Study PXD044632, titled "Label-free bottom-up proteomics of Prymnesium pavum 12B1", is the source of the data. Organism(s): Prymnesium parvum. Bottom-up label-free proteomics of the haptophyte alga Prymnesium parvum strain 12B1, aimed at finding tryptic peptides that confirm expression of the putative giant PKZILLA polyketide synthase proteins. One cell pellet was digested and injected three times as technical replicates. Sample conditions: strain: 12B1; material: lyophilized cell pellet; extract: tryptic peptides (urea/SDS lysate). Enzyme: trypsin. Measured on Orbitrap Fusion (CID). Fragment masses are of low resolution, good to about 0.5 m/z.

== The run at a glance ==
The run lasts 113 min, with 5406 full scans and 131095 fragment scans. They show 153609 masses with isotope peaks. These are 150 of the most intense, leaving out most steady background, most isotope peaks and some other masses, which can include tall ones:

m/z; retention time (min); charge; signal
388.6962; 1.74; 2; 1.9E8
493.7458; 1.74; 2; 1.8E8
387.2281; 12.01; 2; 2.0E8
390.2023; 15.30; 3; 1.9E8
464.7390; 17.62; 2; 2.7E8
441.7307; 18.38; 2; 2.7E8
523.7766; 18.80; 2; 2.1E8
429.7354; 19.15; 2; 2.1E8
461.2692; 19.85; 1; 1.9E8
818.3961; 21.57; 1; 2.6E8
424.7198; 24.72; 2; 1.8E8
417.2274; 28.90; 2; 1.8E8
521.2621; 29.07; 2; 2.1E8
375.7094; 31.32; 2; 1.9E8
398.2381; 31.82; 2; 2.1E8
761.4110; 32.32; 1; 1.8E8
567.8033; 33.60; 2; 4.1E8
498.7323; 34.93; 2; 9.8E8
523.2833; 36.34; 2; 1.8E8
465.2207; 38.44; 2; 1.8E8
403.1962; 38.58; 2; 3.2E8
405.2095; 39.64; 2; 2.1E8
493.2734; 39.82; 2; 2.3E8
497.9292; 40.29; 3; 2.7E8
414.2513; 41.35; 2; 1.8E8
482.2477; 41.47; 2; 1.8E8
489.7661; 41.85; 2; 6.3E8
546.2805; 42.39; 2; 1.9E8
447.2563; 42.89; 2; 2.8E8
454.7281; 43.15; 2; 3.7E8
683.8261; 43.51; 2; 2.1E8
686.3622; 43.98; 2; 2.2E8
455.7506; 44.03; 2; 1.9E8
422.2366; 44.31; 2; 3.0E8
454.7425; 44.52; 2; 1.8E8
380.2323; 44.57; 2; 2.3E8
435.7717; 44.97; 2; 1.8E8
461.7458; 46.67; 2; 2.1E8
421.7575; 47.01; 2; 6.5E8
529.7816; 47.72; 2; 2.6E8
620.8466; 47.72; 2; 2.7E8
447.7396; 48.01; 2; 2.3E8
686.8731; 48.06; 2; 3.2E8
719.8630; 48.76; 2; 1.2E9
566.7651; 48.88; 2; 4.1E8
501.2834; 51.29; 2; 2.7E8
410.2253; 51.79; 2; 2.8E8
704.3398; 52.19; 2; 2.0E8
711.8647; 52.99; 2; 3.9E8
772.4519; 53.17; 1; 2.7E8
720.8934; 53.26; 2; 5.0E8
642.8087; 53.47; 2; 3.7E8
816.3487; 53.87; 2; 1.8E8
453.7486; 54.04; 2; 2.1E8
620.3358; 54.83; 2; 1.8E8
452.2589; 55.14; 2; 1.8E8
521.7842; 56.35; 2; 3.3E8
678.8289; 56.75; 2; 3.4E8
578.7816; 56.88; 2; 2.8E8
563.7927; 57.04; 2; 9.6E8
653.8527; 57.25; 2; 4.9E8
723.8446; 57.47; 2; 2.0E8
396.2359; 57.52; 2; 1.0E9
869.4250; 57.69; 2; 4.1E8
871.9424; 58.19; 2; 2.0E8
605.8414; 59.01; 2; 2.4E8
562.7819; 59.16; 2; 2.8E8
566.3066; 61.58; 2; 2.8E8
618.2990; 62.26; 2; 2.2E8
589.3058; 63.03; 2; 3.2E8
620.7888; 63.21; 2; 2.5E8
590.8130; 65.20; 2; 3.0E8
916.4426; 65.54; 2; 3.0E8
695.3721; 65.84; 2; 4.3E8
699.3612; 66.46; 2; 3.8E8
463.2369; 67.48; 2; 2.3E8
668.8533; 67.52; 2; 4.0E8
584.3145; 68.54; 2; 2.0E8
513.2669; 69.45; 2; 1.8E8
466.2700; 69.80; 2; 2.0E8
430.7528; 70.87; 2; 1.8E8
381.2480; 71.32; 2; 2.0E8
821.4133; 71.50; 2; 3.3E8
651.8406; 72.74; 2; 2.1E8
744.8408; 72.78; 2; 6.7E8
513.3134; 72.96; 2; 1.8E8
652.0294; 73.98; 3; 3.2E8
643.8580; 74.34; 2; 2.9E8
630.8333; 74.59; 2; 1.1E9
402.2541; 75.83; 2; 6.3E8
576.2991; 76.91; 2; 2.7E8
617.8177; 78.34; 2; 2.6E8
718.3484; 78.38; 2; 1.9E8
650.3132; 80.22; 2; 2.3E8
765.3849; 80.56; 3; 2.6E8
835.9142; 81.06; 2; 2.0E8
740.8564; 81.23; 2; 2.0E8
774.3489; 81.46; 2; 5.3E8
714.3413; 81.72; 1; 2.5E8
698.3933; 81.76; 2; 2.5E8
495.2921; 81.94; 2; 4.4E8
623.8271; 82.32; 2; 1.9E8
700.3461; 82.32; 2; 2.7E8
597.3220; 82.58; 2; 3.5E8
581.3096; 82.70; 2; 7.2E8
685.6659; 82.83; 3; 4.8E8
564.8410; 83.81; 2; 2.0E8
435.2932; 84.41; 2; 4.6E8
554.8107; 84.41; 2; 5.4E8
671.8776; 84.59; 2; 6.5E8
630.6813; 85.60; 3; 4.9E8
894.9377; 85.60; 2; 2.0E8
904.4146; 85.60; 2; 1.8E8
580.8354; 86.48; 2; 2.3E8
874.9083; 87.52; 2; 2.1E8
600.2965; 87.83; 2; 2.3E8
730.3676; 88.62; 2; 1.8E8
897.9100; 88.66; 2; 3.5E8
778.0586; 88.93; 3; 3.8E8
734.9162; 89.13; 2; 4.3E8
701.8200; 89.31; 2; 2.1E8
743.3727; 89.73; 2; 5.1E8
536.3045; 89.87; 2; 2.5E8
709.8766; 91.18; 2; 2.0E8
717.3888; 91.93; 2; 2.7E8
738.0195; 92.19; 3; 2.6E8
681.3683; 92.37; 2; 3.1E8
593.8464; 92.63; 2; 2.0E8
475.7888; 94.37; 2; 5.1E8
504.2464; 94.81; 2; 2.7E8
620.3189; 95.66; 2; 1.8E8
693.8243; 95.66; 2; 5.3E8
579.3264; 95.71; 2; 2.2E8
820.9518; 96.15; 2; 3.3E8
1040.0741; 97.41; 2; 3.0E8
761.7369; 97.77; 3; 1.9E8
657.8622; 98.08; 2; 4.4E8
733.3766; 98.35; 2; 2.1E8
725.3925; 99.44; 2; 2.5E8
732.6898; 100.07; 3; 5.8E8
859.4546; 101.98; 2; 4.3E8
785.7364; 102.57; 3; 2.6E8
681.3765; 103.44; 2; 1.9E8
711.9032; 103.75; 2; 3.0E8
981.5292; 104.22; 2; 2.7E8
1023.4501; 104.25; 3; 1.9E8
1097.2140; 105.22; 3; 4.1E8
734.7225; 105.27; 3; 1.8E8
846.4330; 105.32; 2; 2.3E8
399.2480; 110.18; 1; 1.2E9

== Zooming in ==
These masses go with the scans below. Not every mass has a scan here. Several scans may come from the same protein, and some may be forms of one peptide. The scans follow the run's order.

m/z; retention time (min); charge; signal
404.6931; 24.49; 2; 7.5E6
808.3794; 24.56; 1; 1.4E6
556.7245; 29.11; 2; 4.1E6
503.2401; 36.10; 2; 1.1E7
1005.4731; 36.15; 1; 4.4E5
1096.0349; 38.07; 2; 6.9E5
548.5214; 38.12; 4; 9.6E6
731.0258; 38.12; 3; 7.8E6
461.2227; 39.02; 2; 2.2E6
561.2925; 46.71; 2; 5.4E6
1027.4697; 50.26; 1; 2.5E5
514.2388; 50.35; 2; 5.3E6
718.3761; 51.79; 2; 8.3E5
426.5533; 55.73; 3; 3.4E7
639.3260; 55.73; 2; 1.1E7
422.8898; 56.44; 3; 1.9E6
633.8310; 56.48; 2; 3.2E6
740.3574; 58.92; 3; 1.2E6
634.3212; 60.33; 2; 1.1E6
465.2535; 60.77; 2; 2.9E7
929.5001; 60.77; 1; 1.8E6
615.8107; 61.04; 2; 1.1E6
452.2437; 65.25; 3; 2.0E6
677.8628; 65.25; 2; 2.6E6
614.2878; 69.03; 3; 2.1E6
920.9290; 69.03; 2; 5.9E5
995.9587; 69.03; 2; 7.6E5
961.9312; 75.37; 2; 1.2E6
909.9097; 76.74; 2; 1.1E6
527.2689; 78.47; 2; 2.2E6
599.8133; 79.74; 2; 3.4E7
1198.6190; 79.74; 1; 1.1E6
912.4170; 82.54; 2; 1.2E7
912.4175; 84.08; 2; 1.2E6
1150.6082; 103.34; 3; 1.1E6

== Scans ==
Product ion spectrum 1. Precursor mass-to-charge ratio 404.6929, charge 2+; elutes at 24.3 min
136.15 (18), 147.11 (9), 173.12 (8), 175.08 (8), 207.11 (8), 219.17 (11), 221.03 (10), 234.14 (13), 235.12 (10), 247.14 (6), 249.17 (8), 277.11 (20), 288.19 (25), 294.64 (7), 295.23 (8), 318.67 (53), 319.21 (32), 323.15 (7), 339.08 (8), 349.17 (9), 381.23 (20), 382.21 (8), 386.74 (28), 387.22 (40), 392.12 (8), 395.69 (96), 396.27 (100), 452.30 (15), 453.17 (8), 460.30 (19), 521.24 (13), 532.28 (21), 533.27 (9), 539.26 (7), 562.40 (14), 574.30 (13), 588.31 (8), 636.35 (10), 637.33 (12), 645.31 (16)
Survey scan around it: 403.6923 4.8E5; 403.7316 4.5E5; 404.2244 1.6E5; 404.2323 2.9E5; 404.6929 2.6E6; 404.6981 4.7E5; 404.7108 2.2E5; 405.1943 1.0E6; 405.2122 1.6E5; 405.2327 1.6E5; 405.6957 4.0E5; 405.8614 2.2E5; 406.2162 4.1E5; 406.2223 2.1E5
Likeliest peptide: DGPSAFSK - 0.99
Identified fragments:
parent-18^2+: 395.69
y6^2+: 318.67
y3: 381.23
y4: 452.30
y2: 234.14
y5-18: 521.24
y6: 636.35
y1: 147.11
b2: 173.12
b4-18: 339.08
y5: 539.26

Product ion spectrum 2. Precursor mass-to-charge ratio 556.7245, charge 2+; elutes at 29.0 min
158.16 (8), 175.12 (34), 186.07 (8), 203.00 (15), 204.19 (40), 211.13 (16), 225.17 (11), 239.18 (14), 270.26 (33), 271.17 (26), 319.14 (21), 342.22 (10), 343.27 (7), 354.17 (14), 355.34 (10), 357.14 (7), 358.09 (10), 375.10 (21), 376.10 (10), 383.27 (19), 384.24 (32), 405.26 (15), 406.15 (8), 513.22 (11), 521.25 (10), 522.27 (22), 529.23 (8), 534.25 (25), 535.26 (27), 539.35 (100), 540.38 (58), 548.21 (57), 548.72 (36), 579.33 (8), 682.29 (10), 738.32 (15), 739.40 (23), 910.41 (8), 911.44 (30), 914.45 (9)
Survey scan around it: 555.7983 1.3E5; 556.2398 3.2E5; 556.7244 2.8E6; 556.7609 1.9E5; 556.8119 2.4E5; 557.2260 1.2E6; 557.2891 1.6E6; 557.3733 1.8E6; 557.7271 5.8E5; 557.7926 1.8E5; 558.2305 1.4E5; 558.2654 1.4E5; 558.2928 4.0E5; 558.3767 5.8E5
Likeliest peptide: SDGDGFETER - 0.99
Identified fragments:
y1: 175.12
y4: 534.25
b4: 375.10
y3: 405.26
y6: 738.32
b2: 203.00
y9^2+: 513.22
b4-17: 358.09
b6: 579.33
y8: 910.41
b2-17: 186.07
y1-17: 158.16
b4-18: 357.14

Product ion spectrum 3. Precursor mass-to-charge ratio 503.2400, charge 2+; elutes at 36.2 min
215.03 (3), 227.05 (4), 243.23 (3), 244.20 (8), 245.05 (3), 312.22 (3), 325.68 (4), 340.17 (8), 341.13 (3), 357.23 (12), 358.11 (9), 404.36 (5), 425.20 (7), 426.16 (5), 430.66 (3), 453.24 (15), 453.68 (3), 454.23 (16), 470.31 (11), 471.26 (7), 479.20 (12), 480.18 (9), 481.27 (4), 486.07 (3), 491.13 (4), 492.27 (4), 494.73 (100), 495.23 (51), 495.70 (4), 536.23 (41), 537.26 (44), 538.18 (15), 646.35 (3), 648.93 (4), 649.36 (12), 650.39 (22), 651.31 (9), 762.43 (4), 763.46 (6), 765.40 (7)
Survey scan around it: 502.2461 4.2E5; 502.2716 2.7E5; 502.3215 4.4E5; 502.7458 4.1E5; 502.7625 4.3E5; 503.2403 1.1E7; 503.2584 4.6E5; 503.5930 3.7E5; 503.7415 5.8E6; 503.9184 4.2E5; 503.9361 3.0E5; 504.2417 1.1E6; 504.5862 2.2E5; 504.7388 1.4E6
Likeliest peptide: QDILGGC(+57.02)SR - 0.99
Identified fragments:
parent-18^2+: 494.73
parent-17^2+: 495.23
y5: 536.23
b4-17: 453.24
b3: 357.23
y6: 649.36
y4: 479.20
b4: 470.31
b2 or y2-18: 244.20
b3-17: 340.17
y7: 762.43
b2-17: 227.05

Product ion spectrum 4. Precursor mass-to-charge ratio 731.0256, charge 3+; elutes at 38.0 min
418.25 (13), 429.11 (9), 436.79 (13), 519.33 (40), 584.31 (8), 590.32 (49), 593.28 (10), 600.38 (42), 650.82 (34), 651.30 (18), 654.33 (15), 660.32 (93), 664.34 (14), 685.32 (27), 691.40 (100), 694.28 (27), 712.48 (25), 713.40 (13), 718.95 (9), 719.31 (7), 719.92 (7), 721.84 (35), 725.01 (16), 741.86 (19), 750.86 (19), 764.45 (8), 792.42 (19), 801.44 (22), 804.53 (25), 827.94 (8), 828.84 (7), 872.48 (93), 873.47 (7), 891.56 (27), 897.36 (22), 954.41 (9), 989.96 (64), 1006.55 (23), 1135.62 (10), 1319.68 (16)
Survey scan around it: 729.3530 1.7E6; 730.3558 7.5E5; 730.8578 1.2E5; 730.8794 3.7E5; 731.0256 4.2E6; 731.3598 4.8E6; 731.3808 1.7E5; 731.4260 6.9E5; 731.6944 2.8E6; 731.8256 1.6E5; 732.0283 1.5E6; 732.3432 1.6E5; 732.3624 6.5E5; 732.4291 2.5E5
Likeliest peptide: VIANHEAHPSEDSLTATTAAR - 0.99
Identified fragments:
y7: 691.40
y13^2+: 660.32
b8: 872.48
y19^2+: 989.96
y6: 590.32
y5: 519.33
b12^2+: 650.82
b13^2+: 694.28
y9: 891.56
b13-18^2+: 685.32
y8: 804.53
y10: 1006.55
y17^2+: 897.36
b15^2+: 801.44
b14^2+: 750.86
b15-18^2+: 792.42
b14-18^2+: 741.86
parent-18^3+: 725.01
y13: 1319.68
b6: 664.34
y4: 418.25
b8^2+: 436.79
b11^2+: 593.28
y11: 1135.62
y18^2+: 954.41
y15^2+: 764.45
b16-18^2+: 827.94
b11-18^2+: 584.31

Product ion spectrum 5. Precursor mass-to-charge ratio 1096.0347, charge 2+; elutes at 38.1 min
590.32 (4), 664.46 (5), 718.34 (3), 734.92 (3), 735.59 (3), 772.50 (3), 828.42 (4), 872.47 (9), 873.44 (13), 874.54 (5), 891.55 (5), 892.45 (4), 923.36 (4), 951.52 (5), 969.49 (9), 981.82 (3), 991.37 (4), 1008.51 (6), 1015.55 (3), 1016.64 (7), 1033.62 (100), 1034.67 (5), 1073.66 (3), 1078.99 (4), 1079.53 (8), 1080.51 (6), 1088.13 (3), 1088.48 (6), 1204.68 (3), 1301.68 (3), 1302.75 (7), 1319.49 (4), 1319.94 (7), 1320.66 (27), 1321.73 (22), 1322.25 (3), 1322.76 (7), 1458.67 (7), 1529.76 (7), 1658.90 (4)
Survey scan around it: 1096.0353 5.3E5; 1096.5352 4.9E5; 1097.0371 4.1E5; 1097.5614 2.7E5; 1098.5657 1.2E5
The same neutral mass as scan 4, in a different charge state and at about the same time. Shared peaks include scan 4's b6, b8, y6 and y9.
Likeliest peptide: VIANHEAHPSEDSLTATTAAR - 0.90
Identified fragments:
y9-18: 873.44
b9: 969.49
b8: 872.47
y13-17: 1302.75
b9-18: 951.52
b6: 664.46
y9: 891.55
y6: 590.32
y13-18: 1301.68
b7-17: 718.34
y12-18: 1204.68

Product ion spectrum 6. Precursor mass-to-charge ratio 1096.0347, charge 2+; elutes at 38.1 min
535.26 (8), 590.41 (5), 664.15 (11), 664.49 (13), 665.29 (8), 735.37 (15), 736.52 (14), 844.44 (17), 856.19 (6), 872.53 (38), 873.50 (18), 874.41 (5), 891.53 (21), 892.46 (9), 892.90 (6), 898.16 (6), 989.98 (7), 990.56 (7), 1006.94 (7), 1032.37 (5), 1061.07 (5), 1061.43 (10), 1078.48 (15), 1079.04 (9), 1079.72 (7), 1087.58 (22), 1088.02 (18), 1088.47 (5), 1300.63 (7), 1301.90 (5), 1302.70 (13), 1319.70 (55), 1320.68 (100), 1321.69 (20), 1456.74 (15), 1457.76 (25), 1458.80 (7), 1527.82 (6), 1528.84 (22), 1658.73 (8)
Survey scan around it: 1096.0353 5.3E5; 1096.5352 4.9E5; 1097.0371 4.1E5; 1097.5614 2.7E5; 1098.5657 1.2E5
The same precursor as scan 5 and at about the same time. The peaks in common include that scan's b6, b8, y6 and y9.
Likeliest peptide: VIANHEAHPSEDSLTATTAAR - 0.90
Identified fragments:
y13: 1319.70
b8: 872.53
y9: 891.53
b8 13C: 873.50
parent-17^2+: 1088.02
a8: 844.44
b7: 735.37
y14: 1456.74
y13-17: 1302.70
b6: 664.49
y9 13C: 892.46
b5: 535.26
y19^2+: 989.98
b12: 1300.63
y15: 1527.82
y6: 590.41

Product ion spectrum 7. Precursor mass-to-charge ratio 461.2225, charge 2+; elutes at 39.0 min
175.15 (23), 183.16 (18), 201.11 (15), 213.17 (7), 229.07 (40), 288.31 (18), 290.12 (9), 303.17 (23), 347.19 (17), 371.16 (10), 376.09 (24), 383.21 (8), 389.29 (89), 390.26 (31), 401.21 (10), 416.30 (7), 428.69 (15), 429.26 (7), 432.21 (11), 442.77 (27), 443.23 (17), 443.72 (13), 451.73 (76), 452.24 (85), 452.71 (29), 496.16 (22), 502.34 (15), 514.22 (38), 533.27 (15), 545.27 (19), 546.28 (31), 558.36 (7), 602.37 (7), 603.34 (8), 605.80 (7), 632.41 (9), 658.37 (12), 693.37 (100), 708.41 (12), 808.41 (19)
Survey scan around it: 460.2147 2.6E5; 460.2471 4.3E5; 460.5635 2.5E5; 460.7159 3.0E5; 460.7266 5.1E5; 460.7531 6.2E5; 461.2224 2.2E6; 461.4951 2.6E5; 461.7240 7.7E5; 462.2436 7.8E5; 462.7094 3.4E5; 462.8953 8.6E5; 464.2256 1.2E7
Likeliest peptide: LDFNEQR - 0.99
Identified fragments:
y5: 693.37
parent-18^2+: 452.24
b2: 229.07
y4: 546.28
b3: 376.09
y1: 175.15
y2: 303.17
y6: 808.41
y5^2+: 347.19
a2: 201.11
y3: 432.21
b5-17: 602.37

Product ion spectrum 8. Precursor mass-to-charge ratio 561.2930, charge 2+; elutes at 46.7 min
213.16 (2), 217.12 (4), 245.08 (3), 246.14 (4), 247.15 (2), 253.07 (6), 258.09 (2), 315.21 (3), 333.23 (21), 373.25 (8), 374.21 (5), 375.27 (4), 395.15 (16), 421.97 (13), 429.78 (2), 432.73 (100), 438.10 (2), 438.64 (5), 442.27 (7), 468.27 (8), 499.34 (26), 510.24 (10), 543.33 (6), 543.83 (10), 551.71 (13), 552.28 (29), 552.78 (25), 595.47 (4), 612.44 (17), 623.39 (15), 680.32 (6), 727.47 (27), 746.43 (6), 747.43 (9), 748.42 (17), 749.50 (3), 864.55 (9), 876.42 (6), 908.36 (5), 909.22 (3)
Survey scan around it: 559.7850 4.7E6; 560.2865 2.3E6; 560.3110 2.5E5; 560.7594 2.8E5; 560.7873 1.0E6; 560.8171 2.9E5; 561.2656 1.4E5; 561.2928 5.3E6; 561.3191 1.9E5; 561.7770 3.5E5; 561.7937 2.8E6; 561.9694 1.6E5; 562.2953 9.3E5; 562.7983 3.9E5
Likeliest peptide: WAHDLGPVAR - 0.99
Identified fragments:
y8^2+: 432.73
parent-18^2+: 552.28
y7: 727.47
y5: 499.34
y6: 612.44
b3: 395.15
b5: 623.39
b4: 510.24
y8: 864.55
y9^2+: 468.27
y4: 442.27
b8: 876.42
b6: 680.32
y2: 246.14
b2: 258.09

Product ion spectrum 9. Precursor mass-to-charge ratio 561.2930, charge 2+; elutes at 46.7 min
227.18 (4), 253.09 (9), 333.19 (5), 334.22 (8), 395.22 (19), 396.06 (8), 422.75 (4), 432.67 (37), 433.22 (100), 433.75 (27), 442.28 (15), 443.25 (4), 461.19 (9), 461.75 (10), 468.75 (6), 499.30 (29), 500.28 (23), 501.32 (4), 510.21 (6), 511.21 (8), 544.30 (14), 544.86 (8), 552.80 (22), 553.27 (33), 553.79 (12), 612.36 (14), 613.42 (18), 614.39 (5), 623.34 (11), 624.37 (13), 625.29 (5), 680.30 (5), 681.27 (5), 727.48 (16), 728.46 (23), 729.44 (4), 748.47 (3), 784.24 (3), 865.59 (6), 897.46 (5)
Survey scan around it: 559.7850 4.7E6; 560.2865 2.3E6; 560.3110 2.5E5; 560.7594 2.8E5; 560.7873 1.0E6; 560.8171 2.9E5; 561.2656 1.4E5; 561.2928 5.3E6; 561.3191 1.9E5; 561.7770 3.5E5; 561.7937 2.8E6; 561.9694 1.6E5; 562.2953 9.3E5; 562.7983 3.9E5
The same precursor as scan 8 and at about the same time. Shared peaks include scan 8's b4, b5, b6, y4, y5, y6, y7 and y8^2+.
Likeliest peptide: WAHDLGPVAR - 0.99
Identified fragments:
y8^2+: 433.22
parent-17^2+: 553.27
y5: 499.30
b3: 395.22
y7: 727.48
y4: 442.28
y6: 612.36
b5: 623.34
b4: 510.21
b6: 680.30
y4 13C: 443.25

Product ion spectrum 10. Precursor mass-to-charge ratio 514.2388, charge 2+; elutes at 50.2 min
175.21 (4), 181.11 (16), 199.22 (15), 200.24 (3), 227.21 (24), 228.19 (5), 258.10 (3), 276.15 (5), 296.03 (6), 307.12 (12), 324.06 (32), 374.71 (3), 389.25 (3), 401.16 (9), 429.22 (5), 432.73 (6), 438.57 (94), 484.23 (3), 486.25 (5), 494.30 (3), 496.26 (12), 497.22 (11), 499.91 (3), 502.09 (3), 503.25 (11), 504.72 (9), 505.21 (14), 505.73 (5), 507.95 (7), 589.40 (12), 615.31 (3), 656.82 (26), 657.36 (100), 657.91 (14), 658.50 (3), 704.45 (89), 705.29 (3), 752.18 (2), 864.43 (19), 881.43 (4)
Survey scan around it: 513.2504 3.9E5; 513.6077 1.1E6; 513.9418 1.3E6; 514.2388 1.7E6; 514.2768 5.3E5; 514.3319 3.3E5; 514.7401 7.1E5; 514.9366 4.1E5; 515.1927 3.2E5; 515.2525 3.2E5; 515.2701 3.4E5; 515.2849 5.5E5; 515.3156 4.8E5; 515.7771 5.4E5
Likeliest peptide: YC(+57.02)DSLLEK - 0.99
Identified fragments:
y6: 704.45
b2: 324.06
y7: 864.43
parent-18^2+: 505.21
y5: 589.40
b2-17: 307.12
y7^2+: 432.73
a2: 296.03
y2: 276.15
b7: 881.43
y3: 389.25
y2-18: 258.10
y4-18: 484.23
y6 13C: 705.29
b6: 752.18

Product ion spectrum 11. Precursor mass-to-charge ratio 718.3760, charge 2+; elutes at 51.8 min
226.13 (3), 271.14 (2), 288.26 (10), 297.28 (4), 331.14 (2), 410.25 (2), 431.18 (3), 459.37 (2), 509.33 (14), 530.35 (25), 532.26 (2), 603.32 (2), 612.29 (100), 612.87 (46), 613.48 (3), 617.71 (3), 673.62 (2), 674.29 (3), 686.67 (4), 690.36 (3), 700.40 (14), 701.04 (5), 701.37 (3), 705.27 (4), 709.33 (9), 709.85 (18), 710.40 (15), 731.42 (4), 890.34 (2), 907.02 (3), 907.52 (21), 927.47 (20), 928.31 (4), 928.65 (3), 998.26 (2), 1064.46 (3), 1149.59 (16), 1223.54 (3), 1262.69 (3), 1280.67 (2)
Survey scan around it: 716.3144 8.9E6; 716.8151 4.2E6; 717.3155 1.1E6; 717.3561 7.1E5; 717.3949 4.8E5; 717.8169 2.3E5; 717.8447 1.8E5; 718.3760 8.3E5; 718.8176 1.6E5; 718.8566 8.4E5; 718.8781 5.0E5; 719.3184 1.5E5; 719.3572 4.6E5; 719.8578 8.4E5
Likeliest peptide: VLPQAPVGGSPEER - 0.99
Identified fragments:
y12^2+: 612.29
y4: 530.35
y9: 927.47
b5: 509.33
parent-18^2+: 709.33
y9 13C: 928.31
y7: 731.42
b7: 705.27
y6: 674.29
y12: 1223.54
a4: 410.25

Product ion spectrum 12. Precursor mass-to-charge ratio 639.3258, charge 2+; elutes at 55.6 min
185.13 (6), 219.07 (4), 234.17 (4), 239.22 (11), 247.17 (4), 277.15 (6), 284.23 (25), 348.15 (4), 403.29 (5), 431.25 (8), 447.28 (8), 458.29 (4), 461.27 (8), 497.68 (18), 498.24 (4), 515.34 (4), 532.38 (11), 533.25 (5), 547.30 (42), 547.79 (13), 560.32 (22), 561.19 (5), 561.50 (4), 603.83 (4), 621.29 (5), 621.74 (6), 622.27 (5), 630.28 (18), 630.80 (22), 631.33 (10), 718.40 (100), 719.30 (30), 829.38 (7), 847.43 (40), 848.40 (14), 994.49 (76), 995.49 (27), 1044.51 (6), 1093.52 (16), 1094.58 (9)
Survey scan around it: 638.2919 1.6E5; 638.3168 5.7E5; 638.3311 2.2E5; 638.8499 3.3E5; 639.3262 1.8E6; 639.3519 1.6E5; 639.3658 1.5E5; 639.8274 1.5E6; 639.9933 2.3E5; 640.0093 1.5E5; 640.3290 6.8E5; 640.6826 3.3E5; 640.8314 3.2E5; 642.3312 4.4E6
Likeliest peptide: ALVFEPYSHSK - 0.99
Identified fragments:
y6: 718.40
y8: 994.49
y9^2+: 547.30
y7: 847.43
y6 13C: 719.30
y8 13C: 995.49
b3: 284.23
b5: 560.32
y8^2+: 497.68
parent-18^2+: 630.28
y9: 1093.52
y7 13C: 848.40
a5: 532.38
y9 13C: 1094.58
b4: 431.25
y7-18: 829.38
b2: 185.13
b9: 1044.51
a4: 403.29
y5: 621.29
b5 13C: 561.19
y4: 458.29
y10^2+: 603.83
y2: 234.17

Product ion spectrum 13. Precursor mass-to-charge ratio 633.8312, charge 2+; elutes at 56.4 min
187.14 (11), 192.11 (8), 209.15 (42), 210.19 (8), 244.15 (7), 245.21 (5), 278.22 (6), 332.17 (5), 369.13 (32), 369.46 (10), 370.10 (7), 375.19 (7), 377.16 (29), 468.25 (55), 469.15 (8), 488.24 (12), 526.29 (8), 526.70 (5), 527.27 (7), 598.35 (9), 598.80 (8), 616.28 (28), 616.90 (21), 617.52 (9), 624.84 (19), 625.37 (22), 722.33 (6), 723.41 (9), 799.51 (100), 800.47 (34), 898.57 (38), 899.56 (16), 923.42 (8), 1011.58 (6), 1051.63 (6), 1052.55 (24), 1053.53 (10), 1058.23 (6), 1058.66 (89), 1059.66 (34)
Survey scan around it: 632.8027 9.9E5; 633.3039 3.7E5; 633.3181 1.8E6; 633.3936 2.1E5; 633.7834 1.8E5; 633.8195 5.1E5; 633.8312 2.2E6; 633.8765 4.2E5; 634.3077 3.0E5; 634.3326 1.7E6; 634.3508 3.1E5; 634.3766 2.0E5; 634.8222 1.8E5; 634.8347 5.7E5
Likeliest peptide: AHC(+57.02)VPVDLISR - 0.99
Identified fragments:
y7: 799.51
y9: 1058.66
b4: 468.25
b2: 209.15
y8: 898.57
y7 13C: 800.47
y9 13C: 1059.66
b3: 369.13
parent-18^2+: 624.84
y8 13C: 899.56
y4: 488.24
y10^2+: 598.35
b4 13C: 469.15
b2-17: 192.11
y3: 375.19
y2-18: 244.15

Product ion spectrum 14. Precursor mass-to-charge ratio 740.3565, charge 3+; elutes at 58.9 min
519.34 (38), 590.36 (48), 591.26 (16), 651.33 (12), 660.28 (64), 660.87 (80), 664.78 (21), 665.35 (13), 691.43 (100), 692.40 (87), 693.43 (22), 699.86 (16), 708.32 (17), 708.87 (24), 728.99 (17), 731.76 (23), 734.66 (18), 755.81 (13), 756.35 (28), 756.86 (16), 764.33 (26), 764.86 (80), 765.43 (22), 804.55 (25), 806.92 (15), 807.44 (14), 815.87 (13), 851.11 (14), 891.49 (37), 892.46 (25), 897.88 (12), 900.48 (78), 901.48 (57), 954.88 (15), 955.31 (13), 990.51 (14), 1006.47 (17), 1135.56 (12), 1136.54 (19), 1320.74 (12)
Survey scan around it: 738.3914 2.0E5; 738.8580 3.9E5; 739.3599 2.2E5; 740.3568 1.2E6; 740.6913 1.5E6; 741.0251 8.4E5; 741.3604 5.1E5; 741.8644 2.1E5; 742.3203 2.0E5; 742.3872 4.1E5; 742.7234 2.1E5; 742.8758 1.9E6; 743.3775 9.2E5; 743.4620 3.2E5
Compared with scan 4, this peptide measures about 27.99 Da heavier. Shared peaks include scan 4's y7, y8, y9, y10, y11, y13^2+, y15^2+ and y18^2+. Moved by the same mass, divided by the ion's charge: that scan's b8 to 900.48, b12^2+ to 664.78, b13^2+ to 708.32, b15^2+ to 815.87.
Likeliest peptide: (+27.99)-VIANHEAHPSEDSLTATTAAR - 0.85
Identified fragments:
y7: 691.43
b8: 900.48
y13^2+: 660.28
y6: 590.36
y5: 519.34
y9: 891.49
y15^2+: 764.33
y9 13C: 892.46
y8: 804.55
b12^2+: 664.78
parent-18^3+: 734.66
y14^2+: 728.99
y10: 1006.47
b13^2+: 708.32
y6 13C: 591.26
y18^2+: 954.88
b16^2+: 851.11
b15^2+: 815.87
y11: 1135.56
y13-18^2+: 651.33
y17^2+: 897.88

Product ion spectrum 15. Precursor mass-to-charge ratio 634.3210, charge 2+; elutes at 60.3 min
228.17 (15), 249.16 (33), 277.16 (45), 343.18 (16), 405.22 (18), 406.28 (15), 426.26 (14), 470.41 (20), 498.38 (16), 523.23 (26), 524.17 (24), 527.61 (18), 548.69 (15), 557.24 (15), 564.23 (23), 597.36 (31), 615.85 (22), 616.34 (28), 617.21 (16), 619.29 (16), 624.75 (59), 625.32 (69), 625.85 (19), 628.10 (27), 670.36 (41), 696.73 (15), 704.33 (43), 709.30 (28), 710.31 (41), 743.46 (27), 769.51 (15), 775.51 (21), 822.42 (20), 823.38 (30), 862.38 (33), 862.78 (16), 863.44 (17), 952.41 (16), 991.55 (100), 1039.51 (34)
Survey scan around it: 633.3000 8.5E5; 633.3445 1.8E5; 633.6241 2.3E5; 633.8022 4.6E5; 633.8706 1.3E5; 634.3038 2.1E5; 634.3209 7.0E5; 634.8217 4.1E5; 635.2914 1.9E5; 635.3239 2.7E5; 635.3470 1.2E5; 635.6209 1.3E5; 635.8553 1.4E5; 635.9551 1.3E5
Likeliest peptide: YLESASLVEEK - 0.99
Identified fragments:
y9: 991.55
parent-18^2+: 625.32
b2: 277.16
y6: 704.33
a2: 249.16
y8: 862.38
b5: 564.23
y7: 775.51
y3: 405.22

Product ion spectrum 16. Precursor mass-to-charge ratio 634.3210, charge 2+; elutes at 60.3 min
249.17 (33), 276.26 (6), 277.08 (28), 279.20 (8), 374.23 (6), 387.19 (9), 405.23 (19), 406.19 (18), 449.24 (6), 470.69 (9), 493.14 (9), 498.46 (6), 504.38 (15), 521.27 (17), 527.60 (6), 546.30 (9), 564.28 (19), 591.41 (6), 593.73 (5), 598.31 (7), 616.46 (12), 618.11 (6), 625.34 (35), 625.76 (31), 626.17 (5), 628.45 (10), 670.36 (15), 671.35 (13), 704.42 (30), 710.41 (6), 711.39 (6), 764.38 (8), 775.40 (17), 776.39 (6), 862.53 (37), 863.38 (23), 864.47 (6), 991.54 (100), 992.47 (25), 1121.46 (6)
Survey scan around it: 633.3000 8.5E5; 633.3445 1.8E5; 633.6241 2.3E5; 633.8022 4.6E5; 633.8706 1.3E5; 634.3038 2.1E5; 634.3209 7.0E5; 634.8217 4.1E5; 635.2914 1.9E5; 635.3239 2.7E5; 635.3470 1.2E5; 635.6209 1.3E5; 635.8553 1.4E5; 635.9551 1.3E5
The same precursor as scan 15 and at about the same time. Recurring here: that scan's b2, b5, y3, y6, y7, y8 and y9.
Likeliest peptide: YLESASLVEEK - 0.99
Identified fragments:
y9: 991.54
y8: 862.53
parent-18^2+: 625.34
a2: 249.17
y6: 704.42
b2: 277.08
b5: 564.28
y3: 405.23
b3: 406.19
y7: 775.40
y4: 504.38
b5-18: 546.30
y3-18: 387.19
b4: 493.14
b7: 764.38
b10: 1121.46
y2: 276.26
y7 13C: 776.39

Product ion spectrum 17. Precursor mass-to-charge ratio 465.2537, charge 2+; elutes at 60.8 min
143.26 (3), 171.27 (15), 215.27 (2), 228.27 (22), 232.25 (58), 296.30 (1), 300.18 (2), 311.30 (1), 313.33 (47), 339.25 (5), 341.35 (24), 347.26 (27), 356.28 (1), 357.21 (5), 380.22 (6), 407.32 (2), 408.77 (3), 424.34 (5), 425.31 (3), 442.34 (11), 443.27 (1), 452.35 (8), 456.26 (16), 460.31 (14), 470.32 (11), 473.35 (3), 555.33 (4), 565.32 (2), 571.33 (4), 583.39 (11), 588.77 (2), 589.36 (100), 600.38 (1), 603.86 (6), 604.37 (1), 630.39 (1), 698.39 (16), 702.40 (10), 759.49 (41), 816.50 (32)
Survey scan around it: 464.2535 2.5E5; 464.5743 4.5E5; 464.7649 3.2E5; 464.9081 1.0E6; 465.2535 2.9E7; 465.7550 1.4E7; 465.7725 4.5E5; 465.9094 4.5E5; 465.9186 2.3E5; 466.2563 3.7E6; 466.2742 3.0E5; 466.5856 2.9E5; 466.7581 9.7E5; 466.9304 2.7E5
Likeliest peptide: LGGLELDGR - 0.90 / GLGIELDGR - 0.10
Identified fragments (best match):
y5: 589.36
y2: 232.25
a4: 313.33
y7: 759.49
y8: 816.50
y3: 347.26
b4: 341.35
b3: 228.27
parent-18^2+: 456.26
b7: 698.39
b2: 171.27
y4: 460.31
b6: 583.39
y4-18 or a5: 442.34
b5: 470.32
y6: 702.40
b5-18: 452.35
y7^2+: 380.22
a6: 555.33
y5-18: 571.33
a2: 143.26
y8^2+: 408.77
y2-17: 215.27

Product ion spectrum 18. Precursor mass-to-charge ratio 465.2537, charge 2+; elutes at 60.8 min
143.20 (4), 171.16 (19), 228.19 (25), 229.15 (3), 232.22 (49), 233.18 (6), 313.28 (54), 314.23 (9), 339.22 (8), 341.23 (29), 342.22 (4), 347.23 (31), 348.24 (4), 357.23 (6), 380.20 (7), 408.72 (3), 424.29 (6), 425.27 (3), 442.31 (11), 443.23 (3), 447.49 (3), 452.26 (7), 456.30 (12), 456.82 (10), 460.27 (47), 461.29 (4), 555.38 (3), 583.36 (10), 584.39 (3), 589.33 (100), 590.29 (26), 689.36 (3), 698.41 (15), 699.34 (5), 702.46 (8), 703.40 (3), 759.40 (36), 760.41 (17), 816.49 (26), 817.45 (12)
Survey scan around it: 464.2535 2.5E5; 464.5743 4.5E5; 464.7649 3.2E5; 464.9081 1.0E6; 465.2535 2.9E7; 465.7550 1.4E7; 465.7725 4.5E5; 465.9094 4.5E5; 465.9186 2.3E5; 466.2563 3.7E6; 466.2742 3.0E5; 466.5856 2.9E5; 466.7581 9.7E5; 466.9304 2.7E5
Same precursor as scan 17 and at about the same time. Recurring here: scan 17's y3, y4, y5, y6, y7, y7^2+, y8 and y8^2+.
Likeliest peptide: LGGLELDGR - 0.90 / GLGIELDGR - 0.05
Identified fragments (best match):
y5: 589.33
a4: 313.28
y2: 232.22
y4: 460.27
y7: 759.40
y3: 347.23
b4: 341.23
y8: 816.49
y5 13C: 590.29
b3: 228.19
b2: 171.16
y7 13C: 760.41
b7: 698.41
y8 13C: 817.45
parent-18^2+: 456.30
y4-18 or a5: 442.31
b6: 583.36
y6: 702.46
y7^2+: 380.20
b5-18: 452.26
b7 13C: 699.34
a2: 143.20
y4 13C: 461.29
y6 13C: 703.40
y8^2+: 408.72
a6: 555.38
b6 13C: 584.39

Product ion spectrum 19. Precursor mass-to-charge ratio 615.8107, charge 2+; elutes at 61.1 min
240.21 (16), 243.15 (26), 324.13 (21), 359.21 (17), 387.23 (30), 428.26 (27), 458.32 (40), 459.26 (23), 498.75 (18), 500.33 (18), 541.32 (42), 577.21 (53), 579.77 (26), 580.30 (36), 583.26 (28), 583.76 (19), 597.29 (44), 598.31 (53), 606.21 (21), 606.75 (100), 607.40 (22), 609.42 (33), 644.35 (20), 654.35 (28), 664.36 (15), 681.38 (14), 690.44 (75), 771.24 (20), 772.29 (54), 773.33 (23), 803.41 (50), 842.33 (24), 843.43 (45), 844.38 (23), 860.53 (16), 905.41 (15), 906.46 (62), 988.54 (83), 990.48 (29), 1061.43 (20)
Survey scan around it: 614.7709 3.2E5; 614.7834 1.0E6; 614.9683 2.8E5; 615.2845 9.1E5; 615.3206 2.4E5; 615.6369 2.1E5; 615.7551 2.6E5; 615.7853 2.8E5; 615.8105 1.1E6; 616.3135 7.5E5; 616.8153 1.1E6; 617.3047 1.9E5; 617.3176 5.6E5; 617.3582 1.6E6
Likeliest peptide: LENALLDADEK - 0.90
Identified fragments:
parent-18^2+: 606.75
y9: 988.54
y6: 690.44
y5: 577.21
y7: 803.41
b5: 541.32
b6: 654.35
b4: 428.26
b2: 243.15

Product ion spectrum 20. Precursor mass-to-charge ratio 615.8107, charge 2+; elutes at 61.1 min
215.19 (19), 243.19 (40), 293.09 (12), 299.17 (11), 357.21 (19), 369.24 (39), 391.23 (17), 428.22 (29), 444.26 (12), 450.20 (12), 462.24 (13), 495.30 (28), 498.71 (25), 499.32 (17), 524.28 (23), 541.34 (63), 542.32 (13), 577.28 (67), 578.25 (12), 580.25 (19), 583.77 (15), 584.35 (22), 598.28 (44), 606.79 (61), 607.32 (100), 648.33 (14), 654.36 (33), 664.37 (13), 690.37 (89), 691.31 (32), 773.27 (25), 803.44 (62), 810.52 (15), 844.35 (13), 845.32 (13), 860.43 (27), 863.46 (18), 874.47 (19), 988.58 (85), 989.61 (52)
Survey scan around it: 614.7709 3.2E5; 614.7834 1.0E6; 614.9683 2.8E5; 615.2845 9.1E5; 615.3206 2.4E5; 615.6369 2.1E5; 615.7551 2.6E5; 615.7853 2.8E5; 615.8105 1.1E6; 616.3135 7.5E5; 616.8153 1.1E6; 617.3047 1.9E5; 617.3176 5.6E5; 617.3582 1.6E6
Same precursor as scan 19 and at about the same time. Recurring here: that scan's b2, b4, b5, b6, y5, y6, y7 and y9.
Likeliest peptide: LENALLDADEK - 0.99
Identified fragments:
y6: 690.37
y9: 988.58
y5: 577.28
b5: 541.34
y7: 803.44
parent-18^2+: 606.79
y9 13C: 989.61
b2: 243.19
b6: 654.36
y6 13C: 691.31
b4: 428.22
b5-17: 524.28
y8: 874.47
b3: 357.21
a2: 215.19
y3: 391.23
b5 13C: 542.32
y4: 462.24
y4-18: 444.26
y5 13C: 578.25

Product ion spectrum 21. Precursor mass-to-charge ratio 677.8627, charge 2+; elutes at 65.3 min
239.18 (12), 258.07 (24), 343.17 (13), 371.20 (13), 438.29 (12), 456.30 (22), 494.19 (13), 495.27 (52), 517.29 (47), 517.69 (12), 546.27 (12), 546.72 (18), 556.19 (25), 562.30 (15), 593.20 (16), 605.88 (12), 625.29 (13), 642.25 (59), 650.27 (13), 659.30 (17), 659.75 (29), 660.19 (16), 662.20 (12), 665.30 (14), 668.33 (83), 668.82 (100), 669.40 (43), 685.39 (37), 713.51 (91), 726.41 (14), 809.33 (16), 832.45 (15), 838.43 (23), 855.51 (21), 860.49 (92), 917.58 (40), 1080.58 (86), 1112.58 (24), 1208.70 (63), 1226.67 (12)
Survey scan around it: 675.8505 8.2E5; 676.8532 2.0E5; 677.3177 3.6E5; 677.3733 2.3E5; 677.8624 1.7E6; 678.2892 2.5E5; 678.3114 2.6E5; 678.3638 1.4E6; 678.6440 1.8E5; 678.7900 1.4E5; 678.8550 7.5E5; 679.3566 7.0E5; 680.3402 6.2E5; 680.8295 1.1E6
Likeliest peptide: RVFNPVFGYQK - 0.99
Identified fragments:
parent-18^2+: 668.82
b7: 860.49
b6: 713.51
b9: 1080.58
b10: 1208.70
y5: 642.25
y4: 495.27
b4: 517.29
b8: 917.58
y2-17: 258.07
y7: 838.43
a7: 832.45
y6^2+: 371.20
y5-17: 625.29
b2-17: 239.18
y3: 438.29

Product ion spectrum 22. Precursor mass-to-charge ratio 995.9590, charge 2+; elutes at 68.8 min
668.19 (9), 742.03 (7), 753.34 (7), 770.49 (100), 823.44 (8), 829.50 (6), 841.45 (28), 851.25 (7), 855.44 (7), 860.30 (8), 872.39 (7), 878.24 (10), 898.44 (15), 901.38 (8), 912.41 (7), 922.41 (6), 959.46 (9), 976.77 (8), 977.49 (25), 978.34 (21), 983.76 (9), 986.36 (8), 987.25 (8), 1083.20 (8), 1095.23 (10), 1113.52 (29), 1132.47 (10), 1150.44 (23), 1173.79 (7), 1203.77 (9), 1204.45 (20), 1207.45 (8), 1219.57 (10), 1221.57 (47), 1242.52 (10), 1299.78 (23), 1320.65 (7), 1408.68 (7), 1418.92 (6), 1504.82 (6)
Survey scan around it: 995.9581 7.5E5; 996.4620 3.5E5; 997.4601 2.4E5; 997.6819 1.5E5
Likeliest peptide: EAC(+57.02)AM(+15.99)LGESNAAPELNAVK - 0.90
Identified fragments:
y7: 770.49
b12: 1221.57
y11: 1113.52
y8: 841.45
y13: 1299.78
b11: 1150.44
b12-17: 1204.45
b11-18: 1132.47
y12: 1242.52
b8: 878.24
y8-18: 823.44
b8-18: 860.30
y9: 912.41
y7-17: 753.34
y18-18^2+: 922.41

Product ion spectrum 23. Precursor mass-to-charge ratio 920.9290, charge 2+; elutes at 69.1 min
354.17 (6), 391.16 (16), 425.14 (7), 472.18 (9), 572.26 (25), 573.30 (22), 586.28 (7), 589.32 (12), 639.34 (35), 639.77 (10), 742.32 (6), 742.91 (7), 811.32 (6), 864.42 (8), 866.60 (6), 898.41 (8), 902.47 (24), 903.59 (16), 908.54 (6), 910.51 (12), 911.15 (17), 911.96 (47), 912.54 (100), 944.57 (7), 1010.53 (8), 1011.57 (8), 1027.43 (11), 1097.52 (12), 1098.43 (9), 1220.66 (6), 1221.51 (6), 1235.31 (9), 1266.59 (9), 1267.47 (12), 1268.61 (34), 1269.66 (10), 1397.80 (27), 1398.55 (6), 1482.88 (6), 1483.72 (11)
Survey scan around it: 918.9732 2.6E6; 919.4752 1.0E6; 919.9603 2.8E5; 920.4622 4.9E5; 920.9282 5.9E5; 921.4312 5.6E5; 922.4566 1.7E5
Likeliest peptide: QGEEELKYC(+57.02)DSLLEK - 0.90
Identified fragments:
parent-18^2+: 911.96
y10: 1268.61
y11: 1397.80
y5-17: 572.26
y5: 589.32
y8: 1027.43
y10 13C: 1269.66
y7: 864.42
y8-17: 1010.53

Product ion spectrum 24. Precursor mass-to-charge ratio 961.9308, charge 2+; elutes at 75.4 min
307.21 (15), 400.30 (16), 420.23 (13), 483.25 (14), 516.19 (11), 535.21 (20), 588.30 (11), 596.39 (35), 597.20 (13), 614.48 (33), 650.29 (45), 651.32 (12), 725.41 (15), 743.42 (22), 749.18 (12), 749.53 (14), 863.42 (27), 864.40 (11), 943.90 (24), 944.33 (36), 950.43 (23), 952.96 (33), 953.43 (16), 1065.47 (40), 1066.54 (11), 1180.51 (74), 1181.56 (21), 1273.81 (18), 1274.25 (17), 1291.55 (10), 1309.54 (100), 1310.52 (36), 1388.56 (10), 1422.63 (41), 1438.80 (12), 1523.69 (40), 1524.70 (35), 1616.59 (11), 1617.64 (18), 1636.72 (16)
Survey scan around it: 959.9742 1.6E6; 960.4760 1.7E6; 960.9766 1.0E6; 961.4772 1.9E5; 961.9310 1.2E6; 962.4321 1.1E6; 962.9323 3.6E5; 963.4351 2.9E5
Likeliest peptide: ASQITLEDDSNVDDLC(+57.02)K - 0.99
Identified fragments:
y11: 1309.54
y10: 1180.51
y5: 650.29
y12: 1422.63
y13: 1523.69
y9: 1065.47
y11 13C: 1310.52
y13 13C: 1524.70
b6-18: 596.39
b6: 614.48
parent-18^2+: 952.96
y7: 863.42
y8: 950.43
b7: 743.42
y10 13C: 1181.56
y4: 535.21
y14: 1636.72
b4: 400.30
b7-18: 725.41
y2: 307.21
b5-18: 483.25
y6: 749.53
y3: 420.23
b6-18 13C: 597.20
y5 13C: 651.32
y7 13C: 864.40
y9 13C: 1066.54
y11-18: 1291.55
b13: 1388.56

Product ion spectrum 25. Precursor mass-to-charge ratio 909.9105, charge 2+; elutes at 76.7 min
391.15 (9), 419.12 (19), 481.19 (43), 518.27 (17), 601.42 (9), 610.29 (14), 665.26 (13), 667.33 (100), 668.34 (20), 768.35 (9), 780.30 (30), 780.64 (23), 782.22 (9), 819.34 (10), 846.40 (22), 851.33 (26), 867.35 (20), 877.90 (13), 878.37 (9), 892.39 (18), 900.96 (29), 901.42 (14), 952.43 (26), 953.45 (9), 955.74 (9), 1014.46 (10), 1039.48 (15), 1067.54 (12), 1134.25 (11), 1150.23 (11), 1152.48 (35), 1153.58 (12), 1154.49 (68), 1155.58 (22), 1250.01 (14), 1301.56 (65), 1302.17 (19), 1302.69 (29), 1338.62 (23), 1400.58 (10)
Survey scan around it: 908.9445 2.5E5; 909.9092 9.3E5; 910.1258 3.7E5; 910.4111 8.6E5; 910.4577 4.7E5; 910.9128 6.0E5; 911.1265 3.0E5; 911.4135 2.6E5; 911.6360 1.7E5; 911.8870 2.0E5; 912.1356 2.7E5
Likeliest peptide: VGDFVM(+15.99)SDTALGEGGYGK - 0.99
Identified fragments:
y7: 667.33
y12: 1154.49
y13: 1301.56
y5: 481.19
b11: 1152.48
y8: 780.30
parent-18^2+: 900.96
y10: 952.43
y9: 851.33
b13: 1338.62
y12 13C: 1155.58
b8: 867.35
y7 13C: 668.34
b4: 419.12
b5: 518.27
b10: 1039.48
y6: 610.29
b6: 665.26
y11: 1067.54
b11 13C: 1153.58
y14: 1400.58
y10 13C: 953.45
a4: 391.15

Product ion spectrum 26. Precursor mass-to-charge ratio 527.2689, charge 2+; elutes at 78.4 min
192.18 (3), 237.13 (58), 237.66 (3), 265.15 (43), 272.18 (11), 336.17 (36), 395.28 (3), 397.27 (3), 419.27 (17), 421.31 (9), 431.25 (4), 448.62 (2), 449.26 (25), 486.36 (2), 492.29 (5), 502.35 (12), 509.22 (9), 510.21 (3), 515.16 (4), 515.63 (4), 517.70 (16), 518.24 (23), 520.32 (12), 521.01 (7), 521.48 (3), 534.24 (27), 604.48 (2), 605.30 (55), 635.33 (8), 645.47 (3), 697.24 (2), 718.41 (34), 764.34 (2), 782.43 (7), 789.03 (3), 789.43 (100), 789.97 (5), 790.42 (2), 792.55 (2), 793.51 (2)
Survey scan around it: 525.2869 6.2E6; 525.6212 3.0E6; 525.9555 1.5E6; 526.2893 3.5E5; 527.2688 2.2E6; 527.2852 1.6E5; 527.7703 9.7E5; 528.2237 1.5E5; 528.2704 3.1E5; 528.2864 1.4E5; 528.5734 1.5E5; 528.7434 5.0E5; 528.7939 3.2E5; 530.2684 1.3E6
Likeliest peptide: TYALADFPR - 0.99
Identified fragments:
y7: 789.43
a2: 237.13
y5: 605.30
b2: 265.15
b3: 336.17
y6: 718.41
y4: 534.24
b4: 449.26
parent-18^2+: 518.24
y3: 419.27
b5-18: 502.35
b5: 520.32
y2: 272.18
a4: 421.31
b6: 635.33
b7: 782.43
a5: 492.29
b4-18: 431.25
y7^2+: 395.28
b7-18: 764.34

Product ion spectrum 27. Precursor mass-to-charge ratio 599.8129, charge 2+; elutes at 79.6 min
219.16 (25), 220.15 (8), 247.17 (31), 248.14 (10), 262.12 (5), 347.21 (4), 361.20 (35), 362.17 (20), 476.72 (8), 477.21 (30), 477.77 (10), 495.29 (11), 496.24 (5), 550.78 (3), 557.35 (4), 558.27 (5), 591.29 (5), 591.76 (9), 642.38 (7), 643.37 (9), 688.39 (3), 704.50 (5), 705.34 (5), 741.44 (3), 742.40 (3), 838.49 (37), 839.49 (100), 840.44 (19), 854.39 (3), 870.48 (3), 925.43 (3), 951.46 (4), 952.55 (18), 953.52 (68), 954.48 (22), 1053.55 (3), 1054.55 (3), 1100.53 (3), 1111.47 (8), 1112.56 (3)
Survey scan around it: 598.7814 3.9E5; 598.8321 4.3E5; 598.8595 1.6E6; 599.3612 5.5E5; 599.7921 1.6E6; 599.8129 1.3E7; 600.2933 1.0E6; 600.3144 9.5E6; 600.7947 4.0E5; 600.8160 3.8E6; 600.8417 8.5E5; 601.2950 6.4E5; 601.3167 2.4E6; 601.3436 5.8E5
Relative to scan 21, the neutral mass is about 156.10 Da lighter. The peaks in common include that scan's y4, y5 and y7. Shifted by that mass: scan 21's b4 to 361.20 (b3 here), b6 to 557.35 (b5 here), b7 to 704.50 (b6 here).
Likeliest peptide: VFNPVFGYQK - 0.99
Identified fragments:
y7: 838.49
b3: 361.20
b2: 247.17
a2: 219.16
y8: 952.55
y4: 495.29
parent-17^2+: 591.76
y8^2+: 476.72
y5: 642.38
b6: 704.50
b5: 557.35
y6: 741.44

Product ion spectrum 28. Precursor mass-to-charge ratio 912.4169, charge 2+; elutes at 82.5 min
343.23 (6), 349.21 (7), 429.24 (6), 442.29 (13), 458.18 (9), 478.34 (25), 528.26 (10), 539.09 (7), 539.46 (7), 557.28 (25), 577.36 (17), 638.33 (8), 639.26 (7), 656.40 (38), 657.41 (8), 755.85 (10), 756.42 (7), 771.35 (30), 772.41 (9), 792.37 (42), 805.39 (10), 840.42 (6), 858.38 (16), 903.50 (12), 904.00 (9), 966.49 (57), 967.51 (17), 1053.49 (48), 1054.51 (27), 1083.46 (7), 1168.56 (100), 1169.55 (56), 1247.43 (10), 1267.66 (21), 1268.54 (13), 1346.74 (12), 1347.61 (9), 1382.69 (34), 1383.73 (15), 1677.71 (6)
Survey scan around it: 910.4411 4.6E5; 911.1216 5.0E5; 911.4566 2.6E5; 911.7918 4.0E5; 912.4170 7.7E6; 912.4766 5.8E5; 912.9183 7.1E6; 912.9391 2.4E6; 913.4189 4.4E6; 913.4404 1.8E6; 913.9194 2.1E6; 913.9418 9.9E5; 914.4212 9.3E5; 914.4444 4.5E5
Likeliest peptide: VDVQDVDSPYEVEAMK - 0.99
Identified fragments:
y10: 1168.56
y8: 966.49
y10 13C: 1169.55
y9: 1053.49
b6: 656.40
y12: 1382.69
b7: 771.35
y9 13C: 1054.51
b5: 557.28
y4: 478.34
y11: 1267.66
y5: 577.36
y8 13C: 967.51
b8: 858.38
y12 13C: 1383.73
y11 13C: 1268.54
b4: 442.29
b12: 1346.74
parent-18^2+: 903.50
y13^2+: 755.85
y14^2+: 805.39
b12 13C: 1347.61
b7 13C: 772.41
b6 13C: 657.41
b6-18: 638.33
b5-18: 539.46
y3: 349.21
b8-18: 840.42
b15: 1677.71

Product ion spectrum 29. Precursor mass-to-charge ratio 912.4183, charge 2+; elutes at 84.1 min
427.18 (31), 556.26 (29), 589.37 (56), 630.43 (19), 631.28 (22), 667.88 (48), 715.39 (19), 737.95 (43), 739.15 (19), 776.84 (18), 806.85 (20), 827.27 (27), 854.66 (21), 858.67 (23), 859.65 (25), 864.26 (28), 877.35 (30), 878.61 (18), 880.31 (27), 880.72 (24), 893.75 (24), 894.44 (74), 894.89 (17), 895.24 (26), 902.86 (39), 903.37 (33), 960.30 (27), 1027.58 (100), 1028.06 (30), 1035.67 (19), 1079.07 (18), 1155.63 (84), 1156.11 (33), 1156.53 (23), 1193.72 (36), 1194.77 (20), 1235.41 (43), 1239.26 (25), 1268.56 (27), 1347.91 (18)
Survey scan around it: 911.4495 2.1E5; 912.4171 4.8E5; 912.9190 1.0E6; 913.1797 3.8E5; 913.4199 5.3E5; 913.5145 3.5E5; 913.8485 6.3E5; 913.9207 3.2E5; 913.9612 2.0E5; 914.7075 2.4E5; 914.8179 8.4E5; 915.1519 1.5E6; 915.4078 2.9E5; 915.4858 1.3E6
Compared with scan 23, this peptide measures about 17.02 Da lighter. The peaks in common include scan 23's y5, y7, y8 and y10.
Likeliest peptide: (-17.03)-QGEEELKYC(+57.02)DSLLEK - 0.90
Identified fragments:
y8: 1027.58
y9: 1155.63
y5: 589.37
b10: 1235.41
parent-18^2+: 903.37
b4: 427.18
b5: 556.26
y7: 864.26
b8: 960.30
y10: 1268.56

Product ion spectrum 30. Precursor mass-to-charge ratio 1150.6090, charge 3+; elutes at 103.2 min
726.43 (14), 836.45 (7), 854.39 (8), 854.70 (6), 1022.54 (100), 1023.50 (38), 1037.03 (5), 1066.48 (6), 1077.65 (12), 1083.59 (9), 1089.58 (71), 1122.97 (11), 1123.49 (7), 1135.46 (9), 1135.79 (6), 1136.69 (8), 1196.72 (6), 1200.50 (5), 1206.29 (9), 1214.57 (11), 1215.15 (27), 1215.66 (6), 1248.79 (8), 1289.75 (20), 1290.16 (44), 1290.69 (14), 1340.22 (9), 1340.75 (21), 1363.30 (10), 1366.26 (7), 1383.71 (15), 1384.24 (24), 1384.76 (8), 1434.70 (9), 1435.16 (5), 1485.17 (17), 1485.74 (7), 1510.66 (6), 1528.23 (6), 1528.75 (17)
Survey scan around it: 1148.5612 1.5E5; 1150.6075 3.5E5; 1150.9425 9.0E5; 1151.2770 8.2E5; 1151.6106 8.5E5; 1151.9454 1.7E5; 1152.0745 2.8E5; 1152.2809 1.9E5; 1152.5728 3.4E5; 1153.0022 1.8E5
Likeliest peptide: ALPLSTTSTPSGTLLSTSHYSVLLPAQPATGGAPR - 0.90
Identified fragments:
y11: 1022.54
y33^3+: 1089.58
y26^2+: 1290.16
y11 13C: 1023.50
b24^2+: 1215.15
y31^2+: 1528.75
y30^2+: 1485.17
y28^2+: 1383.71
y8: 726.43
y15: 1434.70
y12: 1135.46
y27^2+: 1340.22
y13: 1248.79
y9-18: 836.45

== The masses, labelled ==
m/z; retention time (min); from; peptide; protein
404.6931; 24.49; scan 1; DGPSAFSK; Crinkler (CRN) family protein (A0AB34IUX1)
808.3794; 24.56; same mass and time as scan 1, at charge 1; DGPSAFSK; Crinkler (CRN) family protein (A0AB34IUX1)
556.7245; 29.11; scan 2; SDGDGFETER; non-specific serine/threonine protein kinase (A0AB34J0D7)
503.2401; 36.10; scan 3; QDILGGC(+57.02)SR; Crinkler (CRN) family protein (A0AB34IUX1)
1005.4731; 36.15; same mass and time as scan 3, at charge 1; QDILGGC(+57.02)SR; Crinkler (CRN) family protein (A0AB34IUX1)
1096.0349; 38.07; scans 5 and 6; VIANHEAHPSEDSLTATTAAR; Crinkler (CRN) family protein (A0AB34IUX1)
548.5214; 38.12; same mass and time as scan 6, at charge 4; VIANHEAHPSEDSLTATTAAR; Crinkler (CRN) family protein (A0AB34IUX1)
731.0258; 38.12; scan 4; VIANHEAHPSEDSLTATTAAR; Crinkler (CRN) family protein (A0AB34IUX1)
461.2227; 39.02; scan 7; LDFNEQR; Uncharacterized protein (A0AB34J8S8)
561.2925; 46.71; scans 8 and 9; WAHDLGPVAR; Crinkler (CRN) family protein (A0AB34IUX1)
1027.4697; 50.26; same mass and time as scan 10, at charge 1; YC(+57.02)DSLLEK; Crinkler (CRN) family protein (A0AB34IUX1)
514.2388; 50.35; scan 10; YC(+57.02)DSLLEK; Crinkler (CRN) family protein (A0AB34IUX1)
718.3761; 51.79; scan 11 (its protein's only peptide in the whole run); VLPQAPVGGSPEER; UBA domain-containing protein (A0AB34K8R4) (rests on one peptide)
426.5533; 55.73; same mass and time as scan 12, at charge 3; ALVFEPYSHSK; Crinkler (CRN) family protein (A0AB34IUX1)
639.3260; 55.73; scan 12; ALVFEPYSHSK; Crinkler (CRN) family protein (A0AB34IUX1)
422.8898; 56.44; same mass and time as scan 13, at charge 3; AHC(+57.02)VPVDLISR; Crinkler (CRN) family protein (A0AB34IUX1)
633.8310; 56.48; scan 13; AHC(+57.02)VPVDLISR; Crinkler (CRN) family protein (A0AB34IUX1)
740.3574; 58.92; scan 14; (+27.99)-VIANHEAHPSEDSLTATTAAR; Crinkler (CRN) family protein (A0AB34IUX1)
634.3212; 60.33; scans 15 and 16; YLESASLVEEK; Uncharacterized protein (A0AB34J8S8)
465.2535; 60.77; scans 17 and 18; LGGLELDGR; Crinkler (CRN) family protein (A0AB34IUX1)
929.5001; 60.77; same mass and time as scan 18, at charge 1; LGGLELDGR; Crinkler (CRN) family protein (A0AB34IUX1)
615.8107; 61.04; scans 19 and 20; LENALLDADEK; non-specific serine/threonine protein kinase (A0AB34J0D7)
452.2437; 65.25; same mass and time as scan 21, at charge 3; RVFNPVFGYQK; Crinkler (CRN) family protein (A0AB34IUX1)
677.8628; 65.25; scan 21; RVFNPVFGYQK; Crinkler (CRN) family protein (A0AB34IUX1)
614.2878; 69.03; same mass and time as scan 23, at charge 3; QGEEELKYC(+57.02)DSLLEK; Crinkler (CRN) family protein (A0AB34IUX1)
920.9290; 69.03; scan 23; QGEEELKYC(+57.02)DSLLEK; Crinkler (CRN) family protein (A0AB34IUX1)
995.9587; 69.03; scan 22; EAC(+57.02)AM(+15.99)LGESNAAPELNAVK; Crinkler (CRN) family protein (A0AB34IUX1)
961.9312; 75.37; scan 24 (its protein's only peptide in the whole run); ASQITLEDDSNVDDLC(+57.02)K; Uncharacterized protein (A0AB34JPY2) (rests on one peptide)
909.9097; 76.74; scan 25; VGDFVM(+15.99)SDTALGEGGYGK; non-specific serine/threonine protein kinase (A0AB34J0D7)
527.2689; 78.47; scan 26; TYALADFPR; Alpha-glucosidase (A0AB34K0R0)
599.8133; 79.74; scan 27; VFNPVFGYQK; Crinkler (CRN) family protein (A0AB34IUX1)
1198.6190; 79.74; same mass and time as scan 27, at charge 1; VFNPVFGYQK; Crinkler (CRN) family protein (A0AB34IUX1)
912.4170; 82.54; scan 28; VDVQDVDSPYEVEAMK; Crinkler (CRN) family protein (A0AB34IUX1)
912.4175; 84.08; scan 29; (-17.03)-QGEEELKYC(+57.02)DSLLEK; Crinkler (CRN) family protein (A0AB34IUX1)
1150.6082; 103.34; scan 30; ALPLSTTSTPSGTLLSTSHYSVLLPAQPATGGAPR; Alpha-glucosidase (A0AB34K0R0)

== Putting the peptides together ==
- Scans 1, 3, 4, 5, 6, 8, 9, 10, 12, 13, 14, 17, 18, 21, 22, 23, 27, 28 and 29: 13 peptides of Crinkler (CRN) family protein (AB1Y20_007406, A0AB34IUX1). These scans cover residues 236-244, 290-297, 321-329, 346-396, 412-432, 497-511, 518-528 and 558-573 of its 686 residues.
- Scans 2, 19, 20 and 25: 3 peptides of non-specific serine/threonine protein kinase (AB1Y20_006682, A0AB34J0D7). These scans cover residues 31-48, 158-168 and 185-194 of its 391 residues.
- Scans 7, 15 and 16: 2 peptides of Uncharacterized protein (AB1Y20_002374, A0AB34J8S8). These scans cover residues 101-111 and 164-170 of its 594 residues.
- Scans 26 and 30: 2 peptides of Alpha-glucosidase (AB1Y20_009130, A0AB34K0R0). These scans cover residues 73-107 and 139-147 of its 764 residues.